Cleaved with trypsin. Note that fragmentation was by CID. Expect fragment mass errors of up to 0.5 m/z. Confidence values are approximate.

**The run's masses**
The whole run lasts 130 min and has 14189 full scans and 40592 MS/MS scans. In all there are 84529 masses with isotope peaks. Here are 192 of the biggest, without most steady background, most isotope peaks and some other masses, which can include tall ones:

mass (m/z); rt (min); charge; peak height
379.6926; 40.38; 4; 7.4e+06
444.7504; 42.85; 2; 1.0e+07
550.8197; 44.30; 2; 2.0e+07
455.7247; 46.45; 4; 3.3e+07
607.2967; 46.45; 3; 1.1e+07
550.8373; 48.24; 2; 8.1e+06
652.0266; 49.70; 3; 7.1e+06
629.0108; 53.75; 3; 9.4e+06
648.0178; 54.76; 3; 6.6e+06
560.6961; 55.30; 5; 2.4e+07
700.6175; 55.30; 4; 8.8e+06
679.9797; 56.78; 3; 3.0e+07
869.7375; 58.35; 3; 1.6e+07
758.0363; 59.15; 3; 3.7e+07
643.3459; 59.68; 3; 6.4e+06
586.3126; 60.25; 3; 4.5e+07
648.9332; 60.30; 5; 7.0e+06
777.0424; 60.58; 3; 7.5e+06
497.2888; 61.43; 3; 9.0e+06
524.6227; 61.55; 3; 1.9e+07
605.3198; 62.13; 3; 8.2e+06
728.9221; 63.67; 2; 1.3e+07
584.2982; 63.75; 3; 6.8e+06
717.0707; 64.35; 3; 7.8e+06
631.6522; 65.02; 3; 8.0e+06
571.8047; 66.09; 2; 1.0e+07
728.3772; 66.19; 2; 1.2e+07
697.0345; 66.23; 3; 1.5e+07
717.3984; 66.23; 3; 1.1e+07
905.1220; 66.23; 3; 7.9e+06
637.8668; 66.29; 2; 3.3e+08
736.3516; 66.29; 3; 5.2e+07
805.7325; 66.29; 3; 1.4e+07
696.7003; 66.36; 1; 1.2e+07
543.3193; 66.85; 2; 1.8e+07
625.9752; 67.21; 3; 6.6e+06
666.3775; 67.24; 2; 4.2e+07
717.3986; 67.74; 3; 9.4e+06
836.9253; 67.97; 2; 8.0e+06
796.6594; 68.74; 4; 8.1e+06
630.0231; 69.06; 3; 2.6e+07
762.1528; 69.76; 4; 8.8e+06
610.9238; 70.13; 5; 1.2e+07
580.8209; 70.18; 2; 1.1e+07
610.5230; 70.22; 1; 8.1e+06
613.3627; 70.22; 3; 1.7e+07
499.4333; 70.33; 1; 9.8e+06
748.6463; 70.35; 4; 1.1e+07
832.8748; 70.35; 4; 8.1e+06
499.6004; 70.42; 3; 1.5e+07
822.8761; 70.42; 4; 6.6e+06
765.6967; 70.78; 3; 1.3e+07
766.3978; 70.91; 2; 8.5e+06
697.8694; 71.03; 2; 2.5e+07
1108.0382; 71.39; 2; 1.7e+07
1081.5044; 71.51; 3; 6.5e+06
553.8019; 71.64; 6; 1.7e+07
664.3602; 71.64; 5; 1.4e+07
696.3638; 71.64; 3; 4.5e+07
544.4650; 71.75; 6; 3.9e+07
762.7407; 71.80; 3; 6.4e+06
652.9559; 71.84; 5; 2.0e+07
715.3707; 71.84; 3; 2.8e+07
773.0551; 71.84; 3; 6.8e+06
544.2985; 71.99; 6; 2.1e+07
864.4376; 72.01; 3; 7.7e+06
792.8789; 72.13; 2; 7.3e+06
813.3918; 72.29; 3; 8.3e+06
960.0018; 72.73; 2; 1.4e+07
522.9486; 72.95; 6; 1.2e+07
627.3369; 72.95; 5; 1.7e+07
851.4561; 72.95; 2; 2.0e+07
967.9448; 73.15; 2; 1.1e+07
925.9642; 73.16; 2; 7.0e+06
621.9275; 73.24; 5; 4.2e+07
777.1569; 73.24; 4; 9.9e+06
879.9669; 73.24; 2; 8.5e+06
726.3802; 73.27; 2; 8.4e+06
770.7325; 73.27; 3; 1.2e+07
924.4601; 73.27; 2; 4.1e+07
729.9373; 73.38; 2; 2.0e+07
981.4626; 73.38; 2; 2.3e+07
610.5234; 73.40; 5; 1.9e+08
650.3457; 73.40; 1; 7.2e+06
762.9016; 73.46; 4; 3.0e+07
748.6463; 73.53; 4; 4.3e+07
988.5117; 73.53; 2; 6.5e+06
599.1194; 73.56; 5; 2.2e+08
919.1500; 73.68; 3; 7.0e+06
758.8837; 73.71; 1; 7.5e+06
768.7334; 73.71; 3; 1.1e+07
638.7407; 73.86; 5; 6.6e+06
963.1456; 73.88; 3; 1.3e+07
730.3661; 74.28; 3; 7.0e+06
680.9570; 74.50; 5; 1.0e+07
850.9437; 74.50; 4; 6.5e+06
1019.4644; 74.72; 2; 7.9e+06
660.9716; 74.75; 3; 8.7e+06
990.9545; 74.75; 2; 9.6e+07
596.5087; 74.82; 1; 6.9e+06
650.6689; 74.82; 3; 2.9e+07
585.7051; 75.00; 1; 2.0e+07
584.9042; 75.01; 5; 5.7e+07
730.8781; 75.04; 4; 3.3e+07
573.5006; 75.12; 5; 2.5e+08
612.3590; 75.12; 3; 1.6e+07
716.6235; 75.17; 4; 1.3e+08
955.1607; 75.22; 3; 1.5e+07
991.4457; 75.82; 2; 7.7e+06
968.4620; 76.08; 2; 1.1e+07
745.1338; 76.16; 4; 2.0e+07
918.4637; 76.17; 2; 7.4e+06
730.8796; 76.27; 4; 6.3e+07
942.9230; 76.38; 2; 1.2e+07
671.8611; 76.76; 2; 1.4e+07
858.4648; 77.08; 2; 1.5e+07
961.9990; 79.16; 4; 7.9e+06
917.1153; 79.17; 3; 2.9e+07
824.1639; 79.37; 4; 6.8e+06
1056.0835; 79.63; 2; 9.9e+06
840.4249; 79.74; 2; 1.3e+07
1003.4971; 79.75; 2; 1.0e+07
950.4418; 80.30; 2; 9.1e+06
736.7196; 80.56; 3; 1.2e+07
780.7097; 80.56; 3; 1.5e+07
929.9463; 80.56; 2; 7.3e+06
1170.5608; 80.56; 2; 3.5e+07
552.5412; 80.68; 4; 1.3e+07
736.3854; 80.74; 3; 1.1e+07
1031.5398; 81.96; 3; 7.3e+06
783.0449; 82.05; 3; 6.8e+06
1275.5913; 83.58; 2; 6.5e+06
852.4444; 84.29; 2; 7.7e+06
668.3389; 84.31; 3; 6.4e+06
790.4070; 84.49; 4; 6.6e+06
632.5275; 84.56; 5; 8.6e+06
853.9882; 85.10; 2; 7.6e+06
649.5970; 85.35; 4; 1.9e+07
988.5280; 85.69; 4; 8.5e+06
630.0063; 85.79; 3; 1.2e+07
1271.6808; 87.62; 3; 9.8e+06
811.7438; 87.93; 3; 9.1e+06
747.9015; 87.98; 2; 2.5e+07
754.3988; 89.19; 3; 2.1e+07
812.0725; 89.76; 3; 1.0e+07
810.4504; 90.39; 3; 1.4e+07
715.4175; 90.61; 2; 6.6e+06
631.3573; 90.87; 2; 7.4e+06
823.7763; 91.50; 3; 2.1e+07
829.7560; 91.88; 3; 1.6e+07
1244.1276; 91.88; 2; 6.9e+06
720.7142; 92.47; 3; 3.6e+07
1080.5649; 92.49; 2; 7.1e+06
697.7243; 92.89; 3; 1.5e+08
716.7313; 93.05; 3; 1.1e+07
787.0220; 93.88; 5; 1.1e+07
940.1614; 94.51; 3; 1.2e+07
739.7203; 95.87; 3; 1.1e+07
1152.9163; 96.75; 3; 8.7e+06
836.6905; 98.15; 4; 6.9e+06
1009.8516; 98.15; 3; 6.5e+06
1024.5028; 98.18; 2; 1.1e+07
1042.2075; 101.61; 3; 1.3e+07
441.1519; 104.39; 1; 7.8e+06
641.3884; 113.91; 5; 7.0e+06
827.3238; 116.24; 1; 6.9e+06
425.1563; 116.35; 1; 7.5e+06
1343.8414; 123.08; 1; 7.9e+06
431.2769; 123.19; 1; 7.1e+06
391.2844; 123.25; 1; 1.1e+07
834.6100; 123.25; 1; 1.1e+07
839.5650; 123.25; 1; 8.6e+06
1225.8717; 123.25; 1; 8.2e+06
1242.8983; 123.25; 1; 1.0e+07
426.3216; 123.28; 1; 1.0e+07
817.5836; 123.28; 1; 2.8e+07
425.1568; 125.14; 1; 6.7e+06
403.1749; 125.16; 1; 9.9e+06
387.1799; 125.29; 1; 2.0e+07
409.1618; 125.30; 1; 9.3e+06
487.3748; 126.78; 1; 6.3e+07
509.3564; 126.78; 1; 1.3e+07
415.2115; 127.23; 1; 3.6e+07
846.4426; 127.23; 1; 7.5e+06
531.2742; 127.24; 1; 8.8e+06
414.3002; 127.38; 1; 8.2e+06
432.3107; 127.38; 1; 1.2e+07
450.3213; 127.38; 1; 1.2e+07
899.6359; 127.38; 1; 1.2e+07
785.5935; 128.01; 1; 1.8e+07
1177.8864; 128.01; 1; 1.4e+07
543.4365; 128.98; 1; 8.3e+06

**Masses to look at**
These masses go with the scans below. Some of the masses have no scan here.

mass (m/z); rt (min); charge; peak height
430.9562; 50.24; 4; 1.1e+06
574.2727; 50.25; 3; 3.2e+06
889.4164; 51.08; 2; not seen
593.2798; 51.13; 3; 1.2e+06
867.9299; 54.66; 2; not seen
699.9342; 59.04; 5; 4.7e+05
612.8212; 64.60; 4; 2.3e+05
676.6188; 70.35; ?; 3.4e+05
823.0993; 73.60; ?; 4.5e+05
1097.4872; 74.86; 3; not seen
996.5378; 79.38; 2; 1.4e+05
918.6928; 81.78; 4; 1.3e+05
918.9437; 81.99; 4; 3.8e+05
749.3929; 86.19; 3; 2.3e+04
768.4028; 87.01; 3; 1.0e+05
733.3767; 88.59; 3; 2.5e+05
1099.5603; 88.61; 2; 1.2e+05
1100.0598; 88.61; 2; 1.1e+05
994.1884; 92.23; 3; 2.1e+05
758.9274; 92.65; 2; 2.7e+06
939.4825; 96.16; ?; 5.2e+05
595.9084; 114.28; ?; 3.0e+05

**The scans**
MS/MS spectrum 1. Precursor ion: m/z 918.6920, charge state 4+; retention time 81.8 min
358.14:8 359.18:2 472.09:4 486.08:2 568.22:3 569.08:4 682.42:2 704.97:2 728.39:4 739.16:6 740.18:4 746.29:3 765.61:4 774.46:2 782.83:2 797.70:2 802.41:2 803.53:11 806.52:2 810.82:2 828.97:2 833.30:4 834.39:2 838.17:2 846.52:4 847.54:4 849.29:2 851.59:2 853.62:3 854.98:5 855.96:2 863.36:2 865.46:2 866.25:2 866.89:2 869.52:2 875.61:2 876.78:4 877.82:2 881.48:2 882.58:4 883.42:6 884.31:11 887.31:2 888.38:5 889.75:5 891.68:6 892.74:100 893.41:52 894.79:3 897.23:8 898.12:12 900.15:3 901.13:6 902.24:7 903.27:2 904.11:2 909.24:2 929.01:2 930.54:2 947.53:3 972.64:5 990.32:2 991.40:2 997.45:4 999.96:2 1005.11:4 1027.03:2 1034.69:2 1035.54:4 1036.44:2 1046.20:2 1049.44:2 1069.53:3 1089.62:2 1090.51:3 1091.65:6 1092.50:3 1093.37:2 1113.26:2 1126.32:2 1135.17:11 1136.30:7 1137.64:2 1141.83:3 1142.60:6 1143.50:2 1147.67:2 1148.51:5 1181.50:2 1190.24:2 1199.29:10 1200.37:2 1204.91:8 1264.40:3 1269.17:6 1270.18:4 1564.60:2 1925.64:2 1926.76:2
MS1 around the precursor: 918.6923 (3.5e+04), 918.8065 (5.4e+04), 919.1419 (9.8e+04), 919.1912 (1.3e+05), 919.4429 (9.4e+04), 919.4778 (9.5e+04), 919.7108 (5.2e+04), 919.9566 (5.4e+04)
Suggested sequence: HNADFC[Carbamidomethyl]YKLPDSVTFEEGALIEPLSVGIYAC[Carbamidomethyl]R (90%)
Identified fragments: 898.12 b_15(2+), 1091.65 b_19(2+), 803.53 b_21(3+), 1269.17 b_22(2+)

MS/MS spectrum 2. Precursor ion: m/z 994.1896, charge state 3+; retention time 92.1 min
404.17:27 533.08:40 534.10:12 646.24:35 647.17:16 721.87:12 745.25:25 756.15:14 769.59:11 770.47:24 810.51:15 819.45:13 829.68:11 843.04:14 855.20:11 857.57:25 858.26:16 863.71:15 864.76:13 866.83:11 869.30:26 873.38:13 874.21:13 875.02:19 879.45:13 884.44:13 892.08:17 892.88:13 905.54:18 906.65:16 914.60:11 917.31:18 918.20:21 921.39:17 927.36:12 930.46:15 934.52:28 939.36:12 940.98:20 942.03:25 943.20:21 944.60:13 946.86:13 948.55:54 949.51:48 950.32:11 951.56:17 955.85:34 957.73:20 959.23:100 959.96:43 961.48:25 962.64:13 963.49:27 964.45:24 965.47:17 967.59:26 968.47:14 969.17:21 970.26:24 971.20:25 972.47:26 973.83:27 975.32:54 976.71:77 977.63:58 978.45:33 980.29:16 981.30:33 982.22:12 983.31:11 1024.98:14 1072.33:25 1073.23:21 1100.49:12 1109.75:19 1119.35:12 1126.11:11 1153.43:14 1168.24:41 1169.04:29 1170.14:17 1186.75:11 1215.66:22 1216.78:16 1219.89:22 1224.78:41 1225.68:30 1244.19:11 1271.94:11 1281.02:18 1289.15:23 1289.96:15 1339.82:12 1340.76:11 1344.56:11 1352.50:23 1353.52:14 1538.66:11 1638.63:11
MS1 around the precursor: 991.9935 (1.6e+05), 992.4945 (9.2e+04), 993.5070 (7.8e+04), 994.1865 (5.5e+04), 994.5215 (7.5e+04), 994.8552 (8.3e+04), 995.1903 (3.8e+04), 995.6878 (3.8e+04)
Suggested sequence: VILQAANSDIQQAWVQDINQVLETQR (90%)
Identified fragments: 404.17 y_3, 533.08 y_4, 646.24 y_5, 745.25 y_6, 873.38 y_7, 1100.49 y_9, 914.60 y_15(2+), 1153.43 b_11, 1352.50 b_13, 1538.66 b_14, 819.45 b_15(2+), 940.98 b_17(2+), 1168.24 b_21(2+), 1224.78 b_22(2+), 1289.15 b_23(2+), 1339.82 b_24(2+), 1215.66 y_10 or b_22-H2O(2+), 534.10 y_4 M+1, 647.17 y_5 M+1, 1353.52 b_13 M+1

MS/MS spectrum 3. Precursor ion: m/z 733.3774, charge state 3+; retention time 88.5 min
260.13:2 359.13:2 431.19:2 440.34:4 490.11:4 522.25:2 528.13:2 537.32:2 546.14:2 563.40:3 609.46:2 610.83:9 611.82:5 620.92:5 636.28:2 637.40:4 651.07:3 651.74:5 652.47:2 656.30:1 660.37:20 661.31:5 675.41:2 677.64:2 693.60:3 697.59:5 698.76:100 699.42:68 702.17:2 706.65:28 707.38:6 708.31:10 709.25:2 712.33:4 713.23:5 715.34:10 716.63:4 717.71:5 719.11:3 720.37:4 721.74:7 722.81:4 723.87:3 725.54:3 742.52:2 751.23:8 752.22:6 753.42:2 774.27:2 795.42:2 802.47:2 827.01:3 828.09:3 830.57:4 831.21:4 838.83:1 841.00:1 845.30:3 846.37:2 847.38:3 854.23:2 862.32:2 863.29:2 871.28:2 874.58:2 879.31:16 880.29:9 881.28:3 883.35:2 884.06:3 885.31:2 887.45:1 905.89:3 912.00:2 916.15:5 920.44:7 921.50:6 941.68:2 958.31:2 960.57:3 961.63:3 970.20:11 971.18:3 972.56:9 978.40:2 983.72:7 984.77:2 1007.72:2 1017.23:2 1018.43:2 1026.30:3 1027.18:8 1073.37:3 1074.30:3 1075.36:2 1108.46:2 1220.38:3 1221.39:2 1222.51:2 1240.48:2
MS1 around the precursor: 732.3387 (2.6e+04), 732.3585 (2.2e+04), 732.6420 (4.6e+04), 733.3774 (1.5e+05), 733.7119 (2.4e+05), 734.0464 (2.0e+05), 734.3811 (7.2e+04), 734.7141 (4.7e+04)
Suggested sequence: TMTVINNAIDFVQDNYVLK (99%)
Identified fragments: 359.13 y_3, 751.23 y_6, 879.31 y_7, 978.40 y_8, 563.40 y_9(2+), 620.92 y_10(2+), 774.27 b_7, 845.30 b_8, 1073.37 b_10, 1220.38 b_11, 610.83 b_11(2+), 970.20 b_17(2+), 715.34 b_13-H2O(2+), 660.37 b_12(2+) or b_6, 846.37 b_8 M+1, 880.29 y_7 M+1, 1221.39 b_11 M+1

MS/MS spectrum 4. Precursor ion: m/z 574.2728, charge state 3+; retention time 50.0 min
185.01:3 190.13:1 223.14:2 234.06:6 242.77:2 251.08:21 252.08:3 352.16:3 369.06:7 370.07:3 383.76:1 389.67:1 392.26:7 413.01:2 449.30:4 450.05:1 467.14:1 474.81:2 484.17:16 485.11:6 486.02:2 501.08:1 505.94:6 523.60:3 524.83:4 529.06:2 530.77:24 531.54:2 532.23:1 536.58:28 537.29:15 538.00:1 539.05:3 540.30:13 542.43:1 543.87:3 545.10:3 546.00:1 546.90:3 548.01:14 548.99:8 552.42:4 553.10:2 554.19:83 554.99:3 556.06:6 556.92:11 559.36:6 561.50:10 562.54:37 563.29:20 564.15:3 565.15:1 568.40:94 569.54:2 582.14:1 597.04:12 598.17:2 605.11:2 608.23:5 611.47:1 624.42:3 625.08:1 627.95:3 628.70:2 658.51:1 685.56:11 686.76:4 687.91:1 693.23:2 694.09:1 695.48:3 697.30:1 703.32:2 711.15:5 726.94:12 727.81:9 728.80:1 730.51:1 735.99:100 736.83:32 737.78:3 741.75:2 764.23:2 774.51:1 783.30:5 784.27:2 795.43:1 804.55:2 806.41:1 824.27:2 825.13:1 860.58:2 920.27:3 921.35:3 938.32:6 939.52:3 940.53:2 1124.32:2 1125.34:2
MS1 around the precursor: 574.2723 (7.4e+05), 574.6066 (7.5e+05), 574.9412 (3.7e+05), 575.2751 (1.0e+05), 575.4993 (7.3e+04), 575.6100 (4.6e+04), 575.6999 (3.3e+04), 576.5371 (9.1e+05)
Suggested sequence: LHTDDELNWLDHGR (99%)
Identified fragments: 369.06 y_3, 185.01 y_3(2+), 484.17 y_4, 597.04 y_5, 783.30 y_6, 392.26 y_6(2+), 627.95 y_10(2+), 685.56 y_11(2+), 735.99 y_12(2+), 536.58 y_13(3+), 251.08 b_2, 352.16 b_3, 711.15 b_6, 824.27 b_7, 938.32 b_8, 562.54 b_9(2+), 726.94 y_12-H2O(2+), 223.14 a_2, 530.77 y_13-H2O(3+) or y_13-NH3(3+), 561.50 y_9-H2O(2+) or y_9-NH3(2+), 568.40 p-H2O(3+), 485.11 y_4 M+1, 598.17 y_5 M+1, 784.27 y_6 M+1, 825.13 b_7 M+1

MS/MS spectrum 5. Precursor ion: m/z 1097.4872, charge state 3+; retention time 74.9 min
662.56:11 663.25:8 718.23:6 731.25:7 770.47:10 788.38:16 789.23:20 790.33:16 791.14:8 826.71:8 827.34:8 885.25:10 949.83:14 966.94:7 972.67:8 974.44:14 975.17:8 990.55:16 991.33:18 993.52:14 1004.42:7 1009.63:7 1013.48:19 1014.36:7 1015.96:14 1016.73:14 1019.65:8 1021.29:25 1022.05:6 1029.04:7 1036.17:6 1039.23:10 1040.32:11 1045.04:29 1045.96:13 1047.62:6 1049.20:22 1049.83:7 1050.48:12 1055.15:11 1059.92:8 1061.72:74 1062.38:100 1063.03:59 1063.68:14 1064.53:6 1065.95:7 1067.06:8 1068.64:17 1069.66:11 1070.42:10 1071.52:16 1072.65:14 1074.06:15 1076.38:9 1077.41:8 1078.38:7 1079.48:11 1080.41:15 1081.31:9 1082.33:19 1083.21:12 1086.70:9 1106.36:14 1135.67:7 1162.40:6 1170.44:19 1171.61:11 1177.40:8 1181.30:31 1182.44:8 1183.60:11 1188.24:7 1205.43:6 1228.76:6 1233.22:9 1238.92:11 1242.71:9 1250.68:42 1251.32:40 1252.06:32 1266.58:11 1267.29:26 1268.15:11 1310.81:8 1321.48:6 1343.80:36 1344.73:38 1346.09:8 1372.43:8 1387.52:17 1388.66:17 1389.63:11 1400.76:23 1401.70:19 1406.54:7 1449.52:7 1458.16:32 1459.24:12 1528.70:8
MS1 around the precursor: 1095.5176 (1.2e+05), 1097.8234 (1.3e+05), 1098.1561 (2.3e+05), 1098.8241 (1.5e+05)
Suggested sequence: ASAFNNWC[Carbamidomethyl]ENAEEDLSEPVHC[Carbamidomethyl]VSLNEIR (90%)
Identified fragments: 731.25 y_6, 990.55 y_8, 662.56 y_11(2+), 1013.48 y_17(2+), 1049.20 y_18(2+), 1106.36 y_19(2+), 1250.68 y_21(2+), 1343.80 y_22(2+), 1400.76 y_23(2+), 1080.41 b_9, 1062.38 b_9-H2O, 1177.40 b_10-NH3, 1081.31 b_9 M+1

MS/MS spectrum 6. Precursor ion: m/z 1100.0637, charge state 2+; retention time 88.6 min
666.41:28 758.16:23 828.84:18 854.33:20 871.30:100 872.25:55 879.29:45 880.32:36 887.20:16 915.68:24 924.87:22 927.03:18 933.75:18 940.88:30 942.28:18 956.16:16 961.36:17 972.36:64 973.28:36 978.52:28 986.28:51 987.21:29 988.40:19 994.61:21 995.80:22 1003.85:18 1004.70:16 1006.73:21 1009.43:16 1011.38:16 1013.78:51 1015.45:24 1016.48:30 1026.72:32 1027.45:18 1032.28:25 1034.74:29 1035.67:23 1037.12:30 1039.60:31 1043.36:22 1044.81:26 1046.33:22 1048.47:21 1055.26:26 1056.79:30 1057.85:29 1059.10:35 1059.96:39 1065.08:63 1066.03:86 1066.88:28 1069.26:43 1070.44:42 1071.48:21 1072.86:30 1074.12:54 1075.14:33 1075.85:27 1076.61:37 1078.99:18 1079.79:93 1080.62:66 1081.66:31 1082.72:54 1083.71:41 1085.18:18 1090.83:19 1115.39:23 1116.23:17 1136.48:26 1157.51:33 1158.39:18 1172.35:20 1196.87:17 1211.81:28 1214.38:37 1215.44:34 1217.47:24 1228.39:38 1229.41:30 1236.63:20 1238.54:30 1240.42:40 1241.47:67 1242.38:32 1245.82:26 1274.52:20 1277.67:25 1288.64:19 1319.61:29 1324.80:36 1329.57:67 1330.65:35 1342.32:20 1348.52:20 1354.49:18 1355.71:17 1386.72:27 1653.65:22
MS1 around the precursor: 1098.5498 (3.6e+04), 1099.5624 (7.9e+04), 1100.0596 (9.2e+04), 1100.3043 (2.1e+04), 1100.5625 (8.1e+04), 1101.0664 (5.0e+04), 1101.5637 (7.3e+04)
Suggested sequence: TMTVINNAIDFVQDNYVLK as its M+1 isotope (30%)
Identified fragments: 879.29 y_7, 978.52 y_8, 1240.42 y_10, 1319.61 b_12, 1090.83 p-H2O(2+)

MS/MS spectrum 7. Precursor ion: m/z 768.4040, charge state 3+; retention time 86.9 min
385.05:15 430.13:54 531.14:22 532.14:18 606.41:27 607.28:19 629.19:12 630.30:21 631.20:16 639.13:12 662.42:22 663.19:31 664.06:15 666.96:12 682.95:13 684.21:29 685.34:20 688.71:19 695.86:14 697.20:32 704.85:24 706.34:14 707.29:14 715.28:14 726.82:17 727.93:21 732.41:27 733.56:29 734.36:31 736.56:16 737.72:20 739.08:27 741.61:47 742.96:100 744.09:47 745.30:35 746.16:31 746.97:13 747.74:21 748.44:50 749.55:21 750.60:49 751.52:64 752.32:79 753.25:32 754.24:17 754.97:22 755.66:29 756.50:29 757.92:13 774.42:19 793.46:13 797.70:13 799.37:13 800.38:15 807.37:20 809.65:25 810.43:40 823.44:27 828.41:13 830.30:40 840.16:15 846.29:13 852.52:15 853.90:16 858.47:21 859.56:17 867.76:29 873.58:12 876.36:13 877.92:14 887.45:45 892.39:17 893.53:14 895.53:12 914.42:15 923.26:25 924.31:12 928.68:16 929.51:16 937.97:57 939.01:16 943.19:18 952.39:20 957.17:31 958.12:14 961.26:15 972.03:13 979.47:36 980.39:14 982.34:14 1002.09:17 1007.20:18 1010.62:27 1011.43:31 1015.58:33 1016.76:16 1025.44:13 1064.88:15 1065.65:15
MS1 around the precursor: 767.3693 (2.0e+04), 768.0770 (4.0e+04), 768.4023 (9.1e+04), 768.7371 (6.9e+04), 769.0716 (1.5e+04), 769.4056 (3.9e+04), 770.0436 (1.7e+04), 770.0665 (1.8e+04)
Suggested sequence: [Carbamidomethyl]-LLTPTDTPEWLSFDVTGVVR (40%)
Identified fragments: 430.13 y_4, 531.14 y_5, 630.30 y_6, 892.39 y_8, 979.47 y_9, 1010.62 y_18(2+), 385.05 b_3, 799.37 b_7, 1025.44 b_9, 606.41 b_10(2+), 663.19 b_11(2+), 706.34 b_12(2+), 1015.58 b_18(2+), 980.39 y_9 M+1

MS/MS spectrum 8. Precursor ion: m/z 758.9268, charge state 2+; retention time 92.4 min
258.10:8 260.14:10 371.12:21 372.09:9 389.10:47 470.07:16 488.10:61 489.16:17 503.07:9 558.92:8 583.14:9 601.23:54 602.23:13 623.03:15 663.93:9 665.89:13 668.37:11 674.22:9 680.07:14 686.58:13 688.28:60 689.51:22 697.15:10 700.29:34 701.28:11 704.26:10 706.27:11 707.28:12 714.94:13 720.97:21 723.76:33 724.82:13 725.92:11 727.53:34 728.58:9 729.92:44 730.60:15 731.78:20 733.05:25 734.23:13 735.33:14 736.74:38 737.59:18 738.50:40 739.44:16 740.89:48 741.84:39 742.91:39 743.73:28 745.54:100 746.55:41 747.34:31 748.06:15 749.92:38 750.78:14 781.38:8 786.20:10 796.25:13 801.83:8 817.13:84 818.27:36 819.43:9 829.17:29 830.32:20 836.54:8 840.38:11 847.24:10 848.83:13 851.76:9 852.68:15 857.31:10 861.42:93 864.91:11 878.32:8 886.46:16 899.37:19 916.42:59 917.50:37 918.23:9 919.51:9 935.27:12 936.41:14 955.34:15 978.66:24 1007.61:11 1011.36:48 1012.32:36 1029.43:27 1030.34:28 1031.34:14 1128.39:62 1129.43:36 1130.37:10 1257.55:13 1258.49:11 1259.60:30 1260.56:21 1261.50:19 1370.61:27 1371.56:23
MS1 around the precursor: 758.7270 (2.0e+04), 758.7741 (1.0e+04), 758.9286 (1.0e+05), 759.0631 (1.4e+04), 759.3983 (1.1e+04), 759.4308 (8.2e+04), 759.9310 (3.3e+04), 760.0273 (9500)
Suggested sequence: [Carbamidomethyl]-SLTELVESIVEIK (70%)
Identified fragments: 260.14 y_2, 389.10 y_3, 688.28 y_6, 916.42 y_8, 1259.60 y_11, 258.10 b_2, 700.29 b_6, 1128.39 b_10, 1257.55 b_11, 1370.61 b_12, 371.12 y_3-H2O, 899.37 y_8-NH3, 470.07 b_4-H2O, 583.14 b_5-H2O, 1011.36 b_9-H2O, 488.10 b_4 or y_4, 601.23 y_5 or b_5, 1029.43 b_9 or y_9, 749.92 p-H2O(2+), 701.28 b_6 M+1, 917.50 y_8 M+1, 1012.32 b_9-H2O M+1, 1129.43 b_10 M+1, 1258.49 b_11 M+1, 1260.56 y_11 M+1, 1371.56 b_12 M+1

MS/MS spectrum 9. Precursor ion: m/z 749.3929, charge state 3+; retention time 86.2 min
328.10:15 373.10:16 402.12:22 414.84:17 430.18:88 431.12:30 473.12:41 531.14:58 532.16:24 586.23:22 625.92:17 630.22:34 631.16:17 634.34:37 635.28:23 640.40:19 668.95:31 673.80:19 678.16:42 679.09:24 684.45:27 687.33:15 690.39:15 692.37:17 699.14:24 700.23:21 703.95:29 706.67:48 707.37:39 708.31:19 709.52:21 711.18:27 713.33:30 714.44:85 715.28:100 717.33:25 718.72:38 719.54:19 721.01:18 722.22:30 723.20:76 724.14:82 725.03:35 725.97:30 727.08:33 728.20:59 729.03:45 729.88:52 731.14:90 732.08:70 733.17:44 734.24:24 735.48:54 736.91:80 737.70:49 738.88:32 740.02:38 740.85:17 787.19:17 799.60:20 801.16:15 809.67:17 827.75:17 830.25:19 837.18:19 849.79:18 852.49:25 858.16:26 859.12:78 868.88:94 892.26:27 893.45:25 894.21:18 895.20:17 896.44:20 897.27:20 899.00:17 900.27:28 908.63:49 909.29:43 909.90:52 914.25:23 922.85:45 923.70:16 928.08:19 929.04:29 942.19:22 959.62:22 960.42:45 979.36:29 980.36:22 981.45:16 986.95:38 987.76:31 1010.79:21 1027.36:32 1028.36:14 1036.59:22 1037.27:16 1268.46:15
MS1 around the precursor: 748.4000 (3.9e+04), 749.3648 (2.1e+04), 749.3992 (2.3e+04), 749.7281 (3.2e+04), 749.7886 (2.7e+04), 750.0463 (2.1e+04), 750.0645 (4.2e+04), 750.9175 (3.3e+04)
Suggested sequence: LLTPTDTPEWLSFDVTGVVR (90%)
Identified fragments: 430.18 y_4, 531.14 y_5, 630.22 y_6, 979.36 y_9, 960.42 y_17(2+), 1010.79 y_18(2+), 328.10 b_3, 634.34 b_11(2+), 678.16 b_12(2+), 909.29 b_16(2+), 986.95 b_18(2+), 1036.59 b_19(2+), 373.10 y_3 or y_7(2+), 431.12 y_4 M+1, 532.16 y_5 M+1, 631.16 y_6 M+1, 980.36 y_9 M+1

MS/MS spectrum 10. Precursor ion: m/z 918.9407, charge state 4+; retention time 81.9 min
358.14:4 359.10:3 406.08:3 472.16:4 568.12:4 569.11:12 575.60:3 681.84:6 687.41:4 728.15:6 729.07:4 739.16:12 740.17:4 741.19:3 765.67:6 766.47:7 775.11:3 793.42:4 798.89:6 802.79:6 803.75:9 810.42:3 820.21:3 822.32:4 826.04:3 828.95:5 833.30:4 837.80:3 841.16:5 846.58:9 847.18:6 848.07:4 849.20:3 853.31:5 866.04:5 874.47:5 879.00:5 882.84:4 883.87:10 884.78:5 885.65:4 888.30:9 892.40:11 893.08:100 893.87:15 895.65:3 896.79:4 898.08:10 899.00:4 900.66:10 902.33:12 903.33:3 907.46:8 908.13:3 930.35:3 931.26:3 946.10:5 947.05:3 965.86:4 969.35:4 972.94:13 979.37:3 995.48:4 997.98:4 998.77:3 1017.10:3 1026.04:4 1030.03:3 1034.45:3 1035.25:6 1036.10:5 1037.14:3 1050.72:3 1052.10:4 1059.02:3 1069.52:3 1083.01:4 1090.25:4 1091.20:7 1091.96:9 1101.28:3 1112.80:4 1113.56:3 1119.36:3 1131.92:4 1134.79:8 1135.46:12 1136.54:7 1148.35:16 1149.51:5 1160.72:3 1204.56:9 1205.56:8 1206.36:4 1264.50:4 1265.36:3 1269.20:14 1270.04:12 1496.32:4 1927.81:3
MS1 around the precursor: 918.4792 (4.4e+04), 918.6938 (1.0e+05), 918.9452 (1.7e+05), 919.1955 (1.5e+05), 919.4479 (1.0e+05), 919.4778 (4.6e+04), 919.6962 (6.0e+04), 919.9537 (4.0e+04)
Suggested sequence: HN[Deamidated]ADFC[Carbamidomethyl]YKLPDSVTFEEGALIEPLSVGIYAC[Carbamidomethyl]R (40%) or HNADFC[Carbamidomethyl]YKLPDSVTFEEGALIEPLSVGIYAC[Carbamidomethyl]R as its M+1 isotope (25%)
Identified fragments under the best match: 406.08 y_3, 569.11 y_4, 739.16 y_6, 1135.46 y_10, 1264.50 y_11, 874.47 y_16(2+), 1091.96 b_19(2+), 1148.35 b_20(2+), 803.75 b_21(3+), 1269.20 b_22(2+), 846.58 b_22(3+), 1496.32 b_27(2+), 728.15 b_6-H2O, 972.94 b_26-H2O(3+), 740.17 y_6 M+1, 1136.54 y_10 M+1, 1265.36 y_11 M+1

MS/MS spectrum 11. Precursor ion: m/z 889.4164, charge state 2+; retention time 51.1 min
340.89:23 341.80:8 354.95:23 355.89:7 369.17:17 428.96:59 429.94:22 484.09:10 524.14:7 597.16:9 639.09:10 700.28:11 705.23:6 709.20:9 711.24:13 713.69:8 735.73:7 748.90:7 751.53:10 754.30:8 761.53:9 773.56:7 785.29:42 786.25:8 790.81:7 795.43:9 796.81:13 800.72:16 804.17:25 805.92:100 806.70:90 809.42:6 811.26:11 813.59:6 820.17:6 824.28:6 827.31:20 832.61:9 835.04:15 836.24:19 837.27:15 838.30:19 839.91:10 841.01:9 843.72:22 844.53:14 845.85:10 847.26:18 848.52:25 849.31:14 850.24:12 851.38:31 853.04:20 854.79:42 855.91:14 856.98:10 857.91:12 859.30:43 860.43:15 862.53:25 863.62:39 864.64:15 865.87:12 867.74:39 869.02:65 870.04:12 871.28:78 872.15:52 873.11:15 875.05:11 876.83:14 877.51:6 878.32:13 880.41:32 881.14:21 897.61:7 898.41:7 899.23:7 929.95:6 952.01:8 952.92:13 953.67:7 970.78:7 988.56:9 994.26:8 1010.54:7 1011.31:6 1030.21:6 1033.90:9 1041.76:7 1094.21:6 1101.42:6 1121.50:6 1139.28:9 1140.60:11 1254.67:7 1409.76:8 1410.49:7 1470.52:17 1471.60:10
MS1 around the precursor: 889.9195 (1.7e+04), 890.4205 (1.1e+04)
Suggested sequence: [Carbamidomethyl]-LHTDDELNWLDHGR (35%) or LH[Carbamidomethyl]TDDELNWLDHGR (5%)
Identified fragments under the best match: 369.17 y_3, 484.09 y_4, 597.16 y_5, 897.61 y_7, 1010.54 y_8, 1254.67 y_10, 1470.52 y_12, 524.14 b_4, 639.09 b_5, 1409.76 b_11, 1121.50 y_9-H2O, 880.41 p-H2O(2+), 1471.60 y_12 M+1

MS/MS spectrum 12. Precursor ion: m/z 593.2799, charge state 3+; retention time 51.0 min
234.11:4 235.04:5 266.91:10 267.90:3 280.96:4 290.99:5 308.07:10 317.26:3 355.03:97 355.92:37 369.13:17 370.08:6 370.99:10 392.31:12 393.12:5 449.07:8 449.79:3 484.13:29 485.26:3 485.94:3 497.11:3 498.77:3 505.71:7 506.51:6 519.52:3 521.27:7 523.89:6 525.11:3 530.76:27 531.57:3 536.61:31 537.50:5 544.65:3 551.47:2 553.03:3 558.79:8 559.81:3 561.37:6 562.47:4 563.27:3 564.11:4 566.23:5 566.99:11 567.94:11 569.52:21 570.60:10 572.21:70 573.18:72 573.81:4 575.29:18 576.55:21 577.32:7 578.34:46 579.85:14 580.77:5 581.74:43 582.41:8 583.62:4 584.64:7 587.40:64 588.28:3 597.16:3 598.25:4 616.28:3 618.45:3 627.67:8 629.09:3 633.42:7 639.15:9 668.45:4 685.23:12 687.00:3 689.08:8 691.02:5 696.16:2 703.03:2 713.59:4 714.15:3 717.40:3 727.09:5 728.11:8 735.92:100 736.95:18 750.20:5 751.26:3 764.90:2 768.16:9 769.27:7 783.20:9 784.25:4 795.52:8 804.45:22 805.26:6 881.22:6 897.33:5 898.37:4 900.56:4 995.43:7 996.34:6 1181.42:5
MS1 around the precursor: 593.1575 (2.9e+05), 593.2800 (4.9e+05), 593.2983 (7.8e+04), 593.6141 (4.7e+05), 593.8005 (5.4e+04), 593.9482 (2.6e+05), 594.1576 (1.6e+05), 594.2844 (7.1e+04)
Compared with scan 4, this peptide measures about 57.02 Da heavier. Recurring here: scan 4's y_3, y_4, y_6, y_6(2+), y_10(2+), y_11(2+), y_12(2+) and y_13(3+). Moved by the same mass: that scan's b_2 to 308.07, b_6 to 768.16, b_8 to 995.43.
Suggested sequence: [Carbamidomethyl]-LHTDDELNWLDHGR (80%)
Identified fragments: 369.13 y_3, 484.13 y_4, 783.20 y_6, 392.31 y_6(2+), 897.33 y_7, 627.67 y_10(2+), 685.23 y_11(2+), 735.92 y_12(2+), 804.45 y_13(2+), 536.61 y_13(3+), 308.07 b_2, 768.16 b_6, 995.43 b_8, 1181.42 b_9, 795.52 y_13-H2O(2+), 582.41 b_9-H2O(2+), 639.15 b_5 or b_10-H2O(2+), 587.40 p-H2O(3+), 485.26 y_4 M+1, 784.25 y_6 M+1

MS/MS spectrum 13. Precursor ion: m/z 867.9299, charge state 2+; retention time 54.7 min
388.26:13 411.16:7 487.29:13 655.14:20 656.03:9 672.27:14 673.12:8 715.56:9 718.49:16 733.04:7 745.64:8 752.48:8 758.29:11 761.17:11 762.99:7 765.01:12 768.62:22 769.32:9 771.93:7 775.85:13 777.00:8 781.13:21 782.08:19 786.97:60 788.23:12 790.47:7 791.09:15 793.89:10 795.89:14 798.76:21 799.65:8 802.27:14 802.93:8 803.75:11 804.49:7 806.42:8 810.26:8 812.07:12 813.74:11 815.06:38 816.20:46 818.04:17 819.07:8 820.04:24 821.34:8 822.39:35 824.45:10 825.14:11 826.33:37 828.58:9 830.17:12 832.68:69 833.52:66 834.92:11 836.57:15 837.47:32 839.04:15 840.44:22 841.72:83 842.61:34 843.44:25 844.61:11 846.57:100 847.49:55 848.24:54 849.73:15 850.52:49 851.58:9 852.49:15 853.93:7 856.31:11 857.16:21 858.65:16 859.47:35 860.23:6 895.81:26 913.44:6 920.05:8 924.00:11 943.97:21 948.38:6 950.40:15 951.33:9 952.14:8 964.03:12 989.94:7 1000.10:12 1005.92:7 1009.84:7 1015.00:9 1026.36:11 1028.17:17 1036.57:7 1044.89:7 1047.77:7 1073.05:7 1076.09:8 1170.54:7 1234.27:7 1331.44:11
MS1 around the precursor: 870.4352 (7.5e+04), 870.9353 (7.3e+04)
Suggested sequence: [Carbamidomethyl]-QLEEDLYDGQVLQK (25%)
Identified fragments: 388.26 y_3, 487.29 y_4, 950.40 y_8, 948.38 b_7, 411.16 b_3-NH3, 655.14 b_5-NH3, 672.27 b_5 or y_6, 656.03 b_5-NH3 M+1, 951.33 y_8 M+1

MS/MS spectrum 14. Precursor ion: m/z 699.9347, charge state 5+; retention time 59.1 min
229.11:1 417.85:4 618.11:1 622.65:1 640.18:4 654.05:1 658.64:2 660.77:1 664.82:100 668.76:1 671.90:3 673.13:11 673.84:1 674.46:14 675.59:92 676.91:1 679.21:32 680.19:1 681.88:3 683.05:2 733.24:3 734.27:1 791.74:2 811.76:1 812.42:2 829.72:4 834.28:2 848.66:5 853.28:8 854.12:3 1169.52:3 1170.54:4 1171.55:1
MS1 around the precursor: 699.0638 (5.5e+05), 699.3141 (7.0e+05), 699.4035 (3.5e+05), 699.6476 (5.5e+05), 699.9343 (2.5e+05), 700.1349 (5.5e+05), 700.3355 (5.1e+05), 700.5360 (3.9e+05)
Suggested sequence: unassigned

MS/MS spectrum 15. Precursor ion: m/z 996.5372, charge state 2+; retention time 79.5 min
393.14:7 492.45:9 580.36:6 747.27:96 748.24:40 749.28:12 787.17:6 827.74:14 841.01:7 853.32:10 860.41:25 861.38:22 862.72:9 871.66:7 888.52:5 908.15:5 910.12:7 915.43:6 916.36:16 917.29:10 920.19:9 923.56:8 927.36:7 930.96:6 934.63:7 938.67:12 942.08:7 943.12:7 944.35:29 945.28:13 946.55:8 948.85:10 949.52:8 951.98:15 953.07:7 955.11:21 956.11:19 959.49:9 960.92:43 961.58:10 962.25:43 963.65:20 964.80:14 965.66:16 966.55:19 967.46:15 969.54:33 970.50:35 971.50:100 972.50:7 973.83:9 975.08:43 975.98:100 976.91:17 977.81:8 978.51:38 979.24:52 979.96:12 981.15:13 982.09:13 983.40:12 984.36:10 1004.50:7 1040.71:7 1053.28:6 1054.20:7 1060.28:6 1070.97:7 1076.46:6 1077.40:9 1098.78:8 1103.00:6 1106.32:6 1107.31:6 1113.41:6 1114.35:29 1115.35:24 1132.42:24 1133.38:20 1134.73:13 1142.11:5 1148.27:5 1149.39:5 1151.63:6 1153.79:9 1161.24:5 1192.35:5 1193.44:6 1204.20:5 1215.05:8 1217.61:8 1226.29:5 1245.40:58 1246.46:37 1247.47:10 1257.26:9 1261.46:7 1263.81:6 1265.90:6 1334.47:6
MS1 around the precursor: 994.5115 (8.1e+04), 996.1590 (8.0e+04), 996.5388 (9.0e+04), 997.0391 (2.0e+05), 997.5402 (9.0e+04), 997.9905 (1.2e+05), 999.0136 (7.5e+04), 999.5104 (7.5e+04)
Suggested sequence: [Carbamidomethyl]-VLIFQEESEIPASVFVK (25%)
Identified fragments: 393.14 y_3, 747.27 y_7, 860.41 y_8, 1076.46 y_10, 1334.47 y_12, 787.17 b_6, 916.36 b_7, 1132.42 b_9, 1245.40 b_10, 1114.35 b_9-H2O, 748.24 y_7 M+1, 917.29 b_7 M+1, 1115.35 b_9-H2O M+1, 1133.38 b_9 M+1, 1246.46 b_10 M+1

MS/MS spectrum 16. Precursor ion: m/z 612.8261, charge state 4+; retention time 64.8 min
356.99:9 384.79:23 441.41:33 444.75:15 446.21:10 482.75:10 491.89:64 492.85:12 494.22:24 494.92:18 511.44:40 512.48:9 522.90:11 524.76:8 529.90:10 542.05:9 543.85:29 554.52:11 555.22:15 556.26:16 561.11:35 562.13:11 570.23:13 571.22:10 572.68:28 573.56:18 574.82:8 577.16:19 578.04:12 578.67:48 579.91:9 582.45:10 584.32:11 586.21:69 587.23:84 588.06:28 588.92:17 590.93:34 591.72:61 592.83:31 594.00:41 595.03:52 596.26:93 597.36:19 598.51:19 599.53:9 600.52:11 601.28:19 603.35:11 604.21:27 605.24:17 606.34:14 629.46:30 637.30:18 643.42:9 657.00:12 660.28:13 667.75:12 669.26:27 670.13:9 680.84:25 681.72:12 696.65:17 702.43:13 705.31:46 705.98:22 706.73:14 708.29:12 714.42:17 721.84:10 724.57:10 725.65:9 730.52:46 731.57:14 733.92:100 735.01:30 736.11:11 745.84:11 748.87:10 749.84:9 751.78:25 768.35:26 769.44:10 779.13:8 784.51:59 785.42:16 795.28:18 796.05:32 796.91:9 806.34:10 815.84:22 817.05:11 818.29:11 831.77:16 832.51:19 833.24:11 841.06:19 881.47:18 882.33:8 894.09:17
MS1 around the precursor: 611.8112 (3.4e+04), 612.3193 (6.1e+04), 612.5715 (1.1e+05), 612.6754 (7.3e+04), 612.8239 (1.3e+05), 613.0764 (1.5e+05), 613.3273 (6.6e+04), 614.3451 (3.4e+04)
Suggested sequence: [Carbamidomethyl]-KGDVVIVLTGWRPGSGFTNTMR (25%) or KGD[Carbamidomethyl]VVIVLTGWRPGSGFTNTMR (5%)
Identified fragments under the best match: 705.31 y_12(2+), 733.92 y_13(2+), 784.51 y_14(2+), 556.26 b_5, 441.41 b_8(2+), 491.89 b_9(2+), 561.11 y_15(3+) or b_16(3+), 768.35 b_7 or b_14(2+)

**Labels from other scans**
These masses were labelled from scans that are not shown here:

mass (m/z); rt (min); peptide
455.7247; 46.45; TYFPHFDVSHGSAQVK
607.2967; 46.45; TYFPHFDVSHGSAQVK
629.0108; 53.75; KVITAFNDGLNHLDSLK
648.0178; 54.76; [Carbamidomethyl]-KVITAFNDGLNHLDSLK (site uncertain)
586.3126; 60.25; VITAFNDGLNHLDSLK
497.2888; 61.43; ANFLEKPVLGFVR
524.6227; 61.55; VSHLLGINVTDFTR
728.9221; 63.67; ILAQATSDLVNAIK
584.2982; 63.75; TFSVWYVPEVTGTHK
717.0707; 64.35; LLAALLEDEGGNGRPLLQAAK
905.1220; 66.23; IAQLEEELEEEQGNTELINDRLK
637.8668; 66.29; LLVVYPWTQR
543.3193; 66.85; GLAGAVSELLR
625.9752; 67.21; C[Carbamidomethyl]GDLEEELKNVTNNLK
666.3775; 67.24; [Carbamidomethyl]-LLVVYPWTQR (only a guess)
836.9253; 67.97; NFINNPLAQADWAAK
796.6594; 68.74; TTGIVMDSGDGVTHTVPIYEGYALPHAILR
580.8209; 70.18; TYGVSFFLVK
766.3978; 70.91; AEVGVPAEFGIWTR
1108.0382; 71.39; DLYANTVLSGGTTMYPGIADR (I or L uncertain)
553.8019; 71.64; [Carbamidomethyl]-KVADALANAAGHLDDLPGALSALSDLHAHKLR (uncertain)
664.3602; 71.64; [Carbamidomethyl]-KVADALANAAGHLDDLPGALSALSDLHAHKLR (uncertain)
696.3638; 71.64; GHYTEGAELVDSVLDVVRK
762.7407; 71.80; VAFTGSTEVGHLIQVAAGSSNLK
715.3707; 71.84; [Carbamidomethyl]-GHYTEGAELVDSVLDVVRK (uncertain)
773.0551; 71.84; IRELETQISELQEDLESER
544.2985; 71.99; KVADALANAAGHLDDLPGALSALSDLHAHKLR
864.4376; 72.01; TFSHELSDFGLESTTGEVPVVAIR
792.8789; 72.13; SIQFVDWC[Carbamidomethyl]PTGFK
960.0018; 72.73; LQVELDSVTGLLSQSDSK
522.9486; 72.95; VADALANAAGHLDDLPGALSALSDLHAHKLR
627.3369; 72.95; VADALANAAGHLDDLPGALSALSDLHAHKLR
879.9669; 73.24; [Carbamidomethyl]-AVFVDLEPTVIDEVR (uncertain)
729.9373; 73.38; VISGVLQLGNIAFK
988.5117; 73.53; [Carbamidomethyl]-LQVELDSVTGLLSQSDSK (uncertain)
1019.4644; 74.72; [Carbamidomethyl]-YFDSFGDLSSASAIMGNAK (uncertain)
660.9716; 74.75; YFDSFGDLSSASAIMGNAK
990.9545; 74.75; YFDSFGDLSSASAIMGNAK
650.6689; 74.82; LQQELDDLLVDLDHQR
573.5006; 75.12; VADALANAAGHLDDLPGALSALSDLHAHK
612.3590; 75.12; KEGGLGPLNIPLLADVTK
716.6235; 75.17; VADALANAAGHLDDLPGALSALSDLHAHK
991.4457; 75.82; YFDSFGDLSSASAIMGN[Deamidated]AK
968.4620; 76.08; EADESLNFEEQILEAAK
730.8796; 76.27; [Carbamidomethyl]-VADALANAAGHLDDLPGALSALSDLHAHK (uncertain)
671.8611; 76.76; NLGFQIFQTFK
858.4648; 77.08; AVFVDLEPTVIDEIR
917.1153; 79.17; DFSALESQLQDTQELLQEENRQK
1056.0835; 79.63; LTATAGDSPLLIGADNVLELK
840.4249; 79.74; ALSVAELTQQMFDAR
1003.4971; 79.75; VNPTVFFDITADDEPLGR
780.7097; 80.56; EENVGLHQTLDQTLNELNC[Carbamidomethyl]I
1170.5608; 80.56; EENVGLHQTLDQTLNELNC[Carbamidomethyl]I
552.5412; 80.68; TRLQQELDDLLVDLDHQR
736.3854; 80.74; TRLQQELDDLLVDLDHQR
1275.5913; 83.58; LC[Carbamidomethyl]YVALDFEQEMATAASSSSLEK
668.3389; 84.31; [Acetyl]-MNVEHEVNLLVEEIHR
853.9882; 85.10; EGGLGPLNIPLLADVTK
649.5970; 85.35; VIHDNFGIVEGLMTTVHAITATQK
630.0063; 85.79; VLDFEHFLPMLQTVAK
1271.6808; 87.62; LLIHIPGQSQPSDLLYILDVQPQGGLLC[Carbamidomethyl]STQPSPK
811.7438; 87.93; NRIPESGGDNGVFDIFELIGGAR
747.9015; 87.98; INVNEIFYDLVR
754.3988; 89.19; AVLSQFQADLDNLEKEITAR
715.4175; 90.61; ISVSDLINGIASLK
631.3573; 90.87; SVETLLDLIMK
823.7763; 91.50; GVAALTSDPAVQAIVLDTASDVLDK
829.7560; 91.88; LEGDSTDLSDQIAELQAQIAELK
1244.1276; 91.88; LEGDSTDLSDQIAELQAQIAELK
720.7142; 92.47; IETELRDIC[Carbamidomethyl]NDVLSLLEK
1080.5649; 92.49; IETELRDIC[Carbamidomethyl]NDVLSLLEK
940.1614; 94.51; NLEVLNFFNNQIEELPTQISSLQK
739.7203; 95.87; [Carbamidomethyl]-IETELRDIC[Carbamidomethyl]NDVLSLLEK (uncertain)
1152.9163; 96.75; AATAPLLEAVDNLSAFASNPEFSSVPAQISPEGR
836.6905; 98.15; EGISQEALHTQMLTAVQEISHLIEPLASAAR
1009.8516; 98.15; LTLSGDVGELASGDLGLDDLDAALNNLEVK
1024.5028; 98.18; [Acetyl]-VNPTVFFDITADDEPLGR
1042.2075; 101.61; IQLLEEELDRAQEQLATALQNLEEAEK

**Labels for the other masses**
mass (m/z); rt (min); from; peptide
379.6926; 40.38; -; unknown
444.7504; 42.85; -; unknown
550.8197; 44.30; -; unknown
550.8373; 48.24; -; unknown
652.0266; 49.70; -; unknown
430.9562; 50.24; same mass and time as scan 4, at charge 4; LHTDDELNWLDHGR
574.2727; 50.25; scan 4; LHTDDELNWLDHGR
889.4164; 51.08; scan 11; [Carbamidomethyl]-LHTDDELNWLDHGR (only a guess)
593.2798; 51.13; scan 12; [Carbamidomethyl]-LHTDDELNWLDHGR (uncertain)
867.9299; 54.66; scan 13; [Carbamidomethyl]-QLEEDLYDGQVLQK (only a guess)
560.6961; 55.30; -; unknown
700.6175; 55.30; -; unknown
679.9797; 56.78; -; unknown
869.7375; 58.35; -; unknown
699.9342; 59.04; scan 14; unknown
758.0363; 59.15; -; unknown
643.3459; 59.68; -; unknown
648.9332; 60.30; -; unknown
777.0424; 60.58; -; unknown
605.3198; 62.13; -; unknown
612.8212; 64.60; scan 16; [Carbamidomethyl]-KGDVVIVLTGWRPGSGFTNTMR (only a guess)
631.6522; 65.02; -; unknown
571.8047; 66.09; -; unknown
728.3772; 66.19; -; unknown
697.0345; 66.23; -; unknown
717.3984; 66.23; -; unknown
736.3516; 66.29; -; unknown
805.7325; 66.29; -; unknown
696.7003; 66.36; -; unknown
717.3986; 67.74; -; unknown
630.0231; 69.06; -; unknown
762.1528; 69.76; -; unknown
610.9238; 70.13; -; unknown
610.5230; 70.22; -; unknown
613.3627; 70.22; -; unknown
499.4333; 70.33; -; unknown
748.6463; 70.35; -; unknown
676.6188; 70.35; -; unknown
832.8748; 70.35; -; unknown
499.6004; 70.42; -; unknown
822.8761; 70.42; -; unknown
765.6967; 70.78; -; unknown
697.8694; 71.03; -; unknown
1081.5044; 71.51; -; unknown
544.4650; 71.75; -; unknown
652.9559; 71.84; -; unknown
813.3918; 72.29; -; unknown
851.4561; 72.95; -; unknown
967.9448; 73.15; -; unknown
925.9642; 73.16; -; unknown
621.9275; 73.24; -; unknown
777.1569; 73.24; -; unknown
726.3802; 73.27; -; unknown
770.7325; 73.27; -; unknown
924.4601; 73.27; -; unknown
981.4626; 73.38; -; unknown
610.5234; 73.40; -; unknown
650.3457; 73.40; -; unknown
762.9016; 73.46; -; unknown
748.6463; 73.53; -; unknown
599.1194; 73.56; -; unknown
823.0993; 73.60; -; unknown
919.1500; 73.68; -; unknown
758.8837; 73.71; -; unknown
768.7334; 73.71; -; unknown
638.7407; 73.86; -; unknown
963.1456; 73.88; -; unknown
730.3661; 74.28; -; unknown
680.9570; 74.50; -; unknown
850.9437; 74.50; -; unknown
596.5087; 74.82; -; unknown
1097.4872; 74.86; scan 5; ASAFNNWC[Carbamidomethyl]ENAEEDLSEPVHC[Carbamidomethyl]VSLNEIR
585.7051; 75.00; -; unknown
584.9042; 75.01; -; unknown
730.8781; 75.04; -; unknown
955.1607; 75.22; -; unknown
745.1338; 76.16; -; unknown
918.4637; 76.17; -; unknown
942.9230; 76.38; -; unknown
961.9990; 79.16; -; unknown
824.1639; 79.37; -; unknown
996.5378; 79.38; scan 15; [Carbamidomethyl]-VLIFQEESEIPASVFVK (only a guess)
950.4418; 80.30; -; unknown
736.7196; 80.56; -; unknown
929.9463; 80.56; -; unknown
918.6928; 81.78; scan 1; HNADFC[Carbamidomethyl]YKLPDSVTFEEGALIEPLSVGIYAC[Carbamidomethyl]R
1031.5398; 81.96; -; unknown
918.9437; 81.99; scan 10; HN[Deamidated]ADFC[Carbamidomethyl]YKLPDSVTFEEGALIEPLSVGIYAC[Carbamidomethyl]R (only a guess)
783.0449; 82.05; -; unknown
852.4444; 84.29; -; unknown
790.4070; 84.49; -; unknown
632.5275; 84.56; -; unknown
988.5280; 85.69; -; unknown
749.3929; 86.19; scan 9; LLTPTDTPEWLSFDVTGVVR
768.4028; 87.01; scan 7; [Carbamidomethyl]-LLTPTDTPEWLSFDVTGVVR (only a guess)
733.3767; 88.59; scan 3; TMTVINNAIDFVQDNYVLK
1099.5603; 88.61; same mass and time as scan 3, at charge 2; TMTVINNAIDFVQDNYVLK
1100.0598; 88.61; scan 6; TMTVINNAIDFVQDNYVLK as its M+1 isotope (only a guess)
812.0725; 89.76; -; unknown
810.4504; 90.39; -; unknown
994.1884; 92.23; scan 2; VILQAANSDIQQAWVQDINQVLETQR
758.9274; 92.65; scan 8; [Carbamidomethyl]-SLTELVESIVEIK (uncertain)
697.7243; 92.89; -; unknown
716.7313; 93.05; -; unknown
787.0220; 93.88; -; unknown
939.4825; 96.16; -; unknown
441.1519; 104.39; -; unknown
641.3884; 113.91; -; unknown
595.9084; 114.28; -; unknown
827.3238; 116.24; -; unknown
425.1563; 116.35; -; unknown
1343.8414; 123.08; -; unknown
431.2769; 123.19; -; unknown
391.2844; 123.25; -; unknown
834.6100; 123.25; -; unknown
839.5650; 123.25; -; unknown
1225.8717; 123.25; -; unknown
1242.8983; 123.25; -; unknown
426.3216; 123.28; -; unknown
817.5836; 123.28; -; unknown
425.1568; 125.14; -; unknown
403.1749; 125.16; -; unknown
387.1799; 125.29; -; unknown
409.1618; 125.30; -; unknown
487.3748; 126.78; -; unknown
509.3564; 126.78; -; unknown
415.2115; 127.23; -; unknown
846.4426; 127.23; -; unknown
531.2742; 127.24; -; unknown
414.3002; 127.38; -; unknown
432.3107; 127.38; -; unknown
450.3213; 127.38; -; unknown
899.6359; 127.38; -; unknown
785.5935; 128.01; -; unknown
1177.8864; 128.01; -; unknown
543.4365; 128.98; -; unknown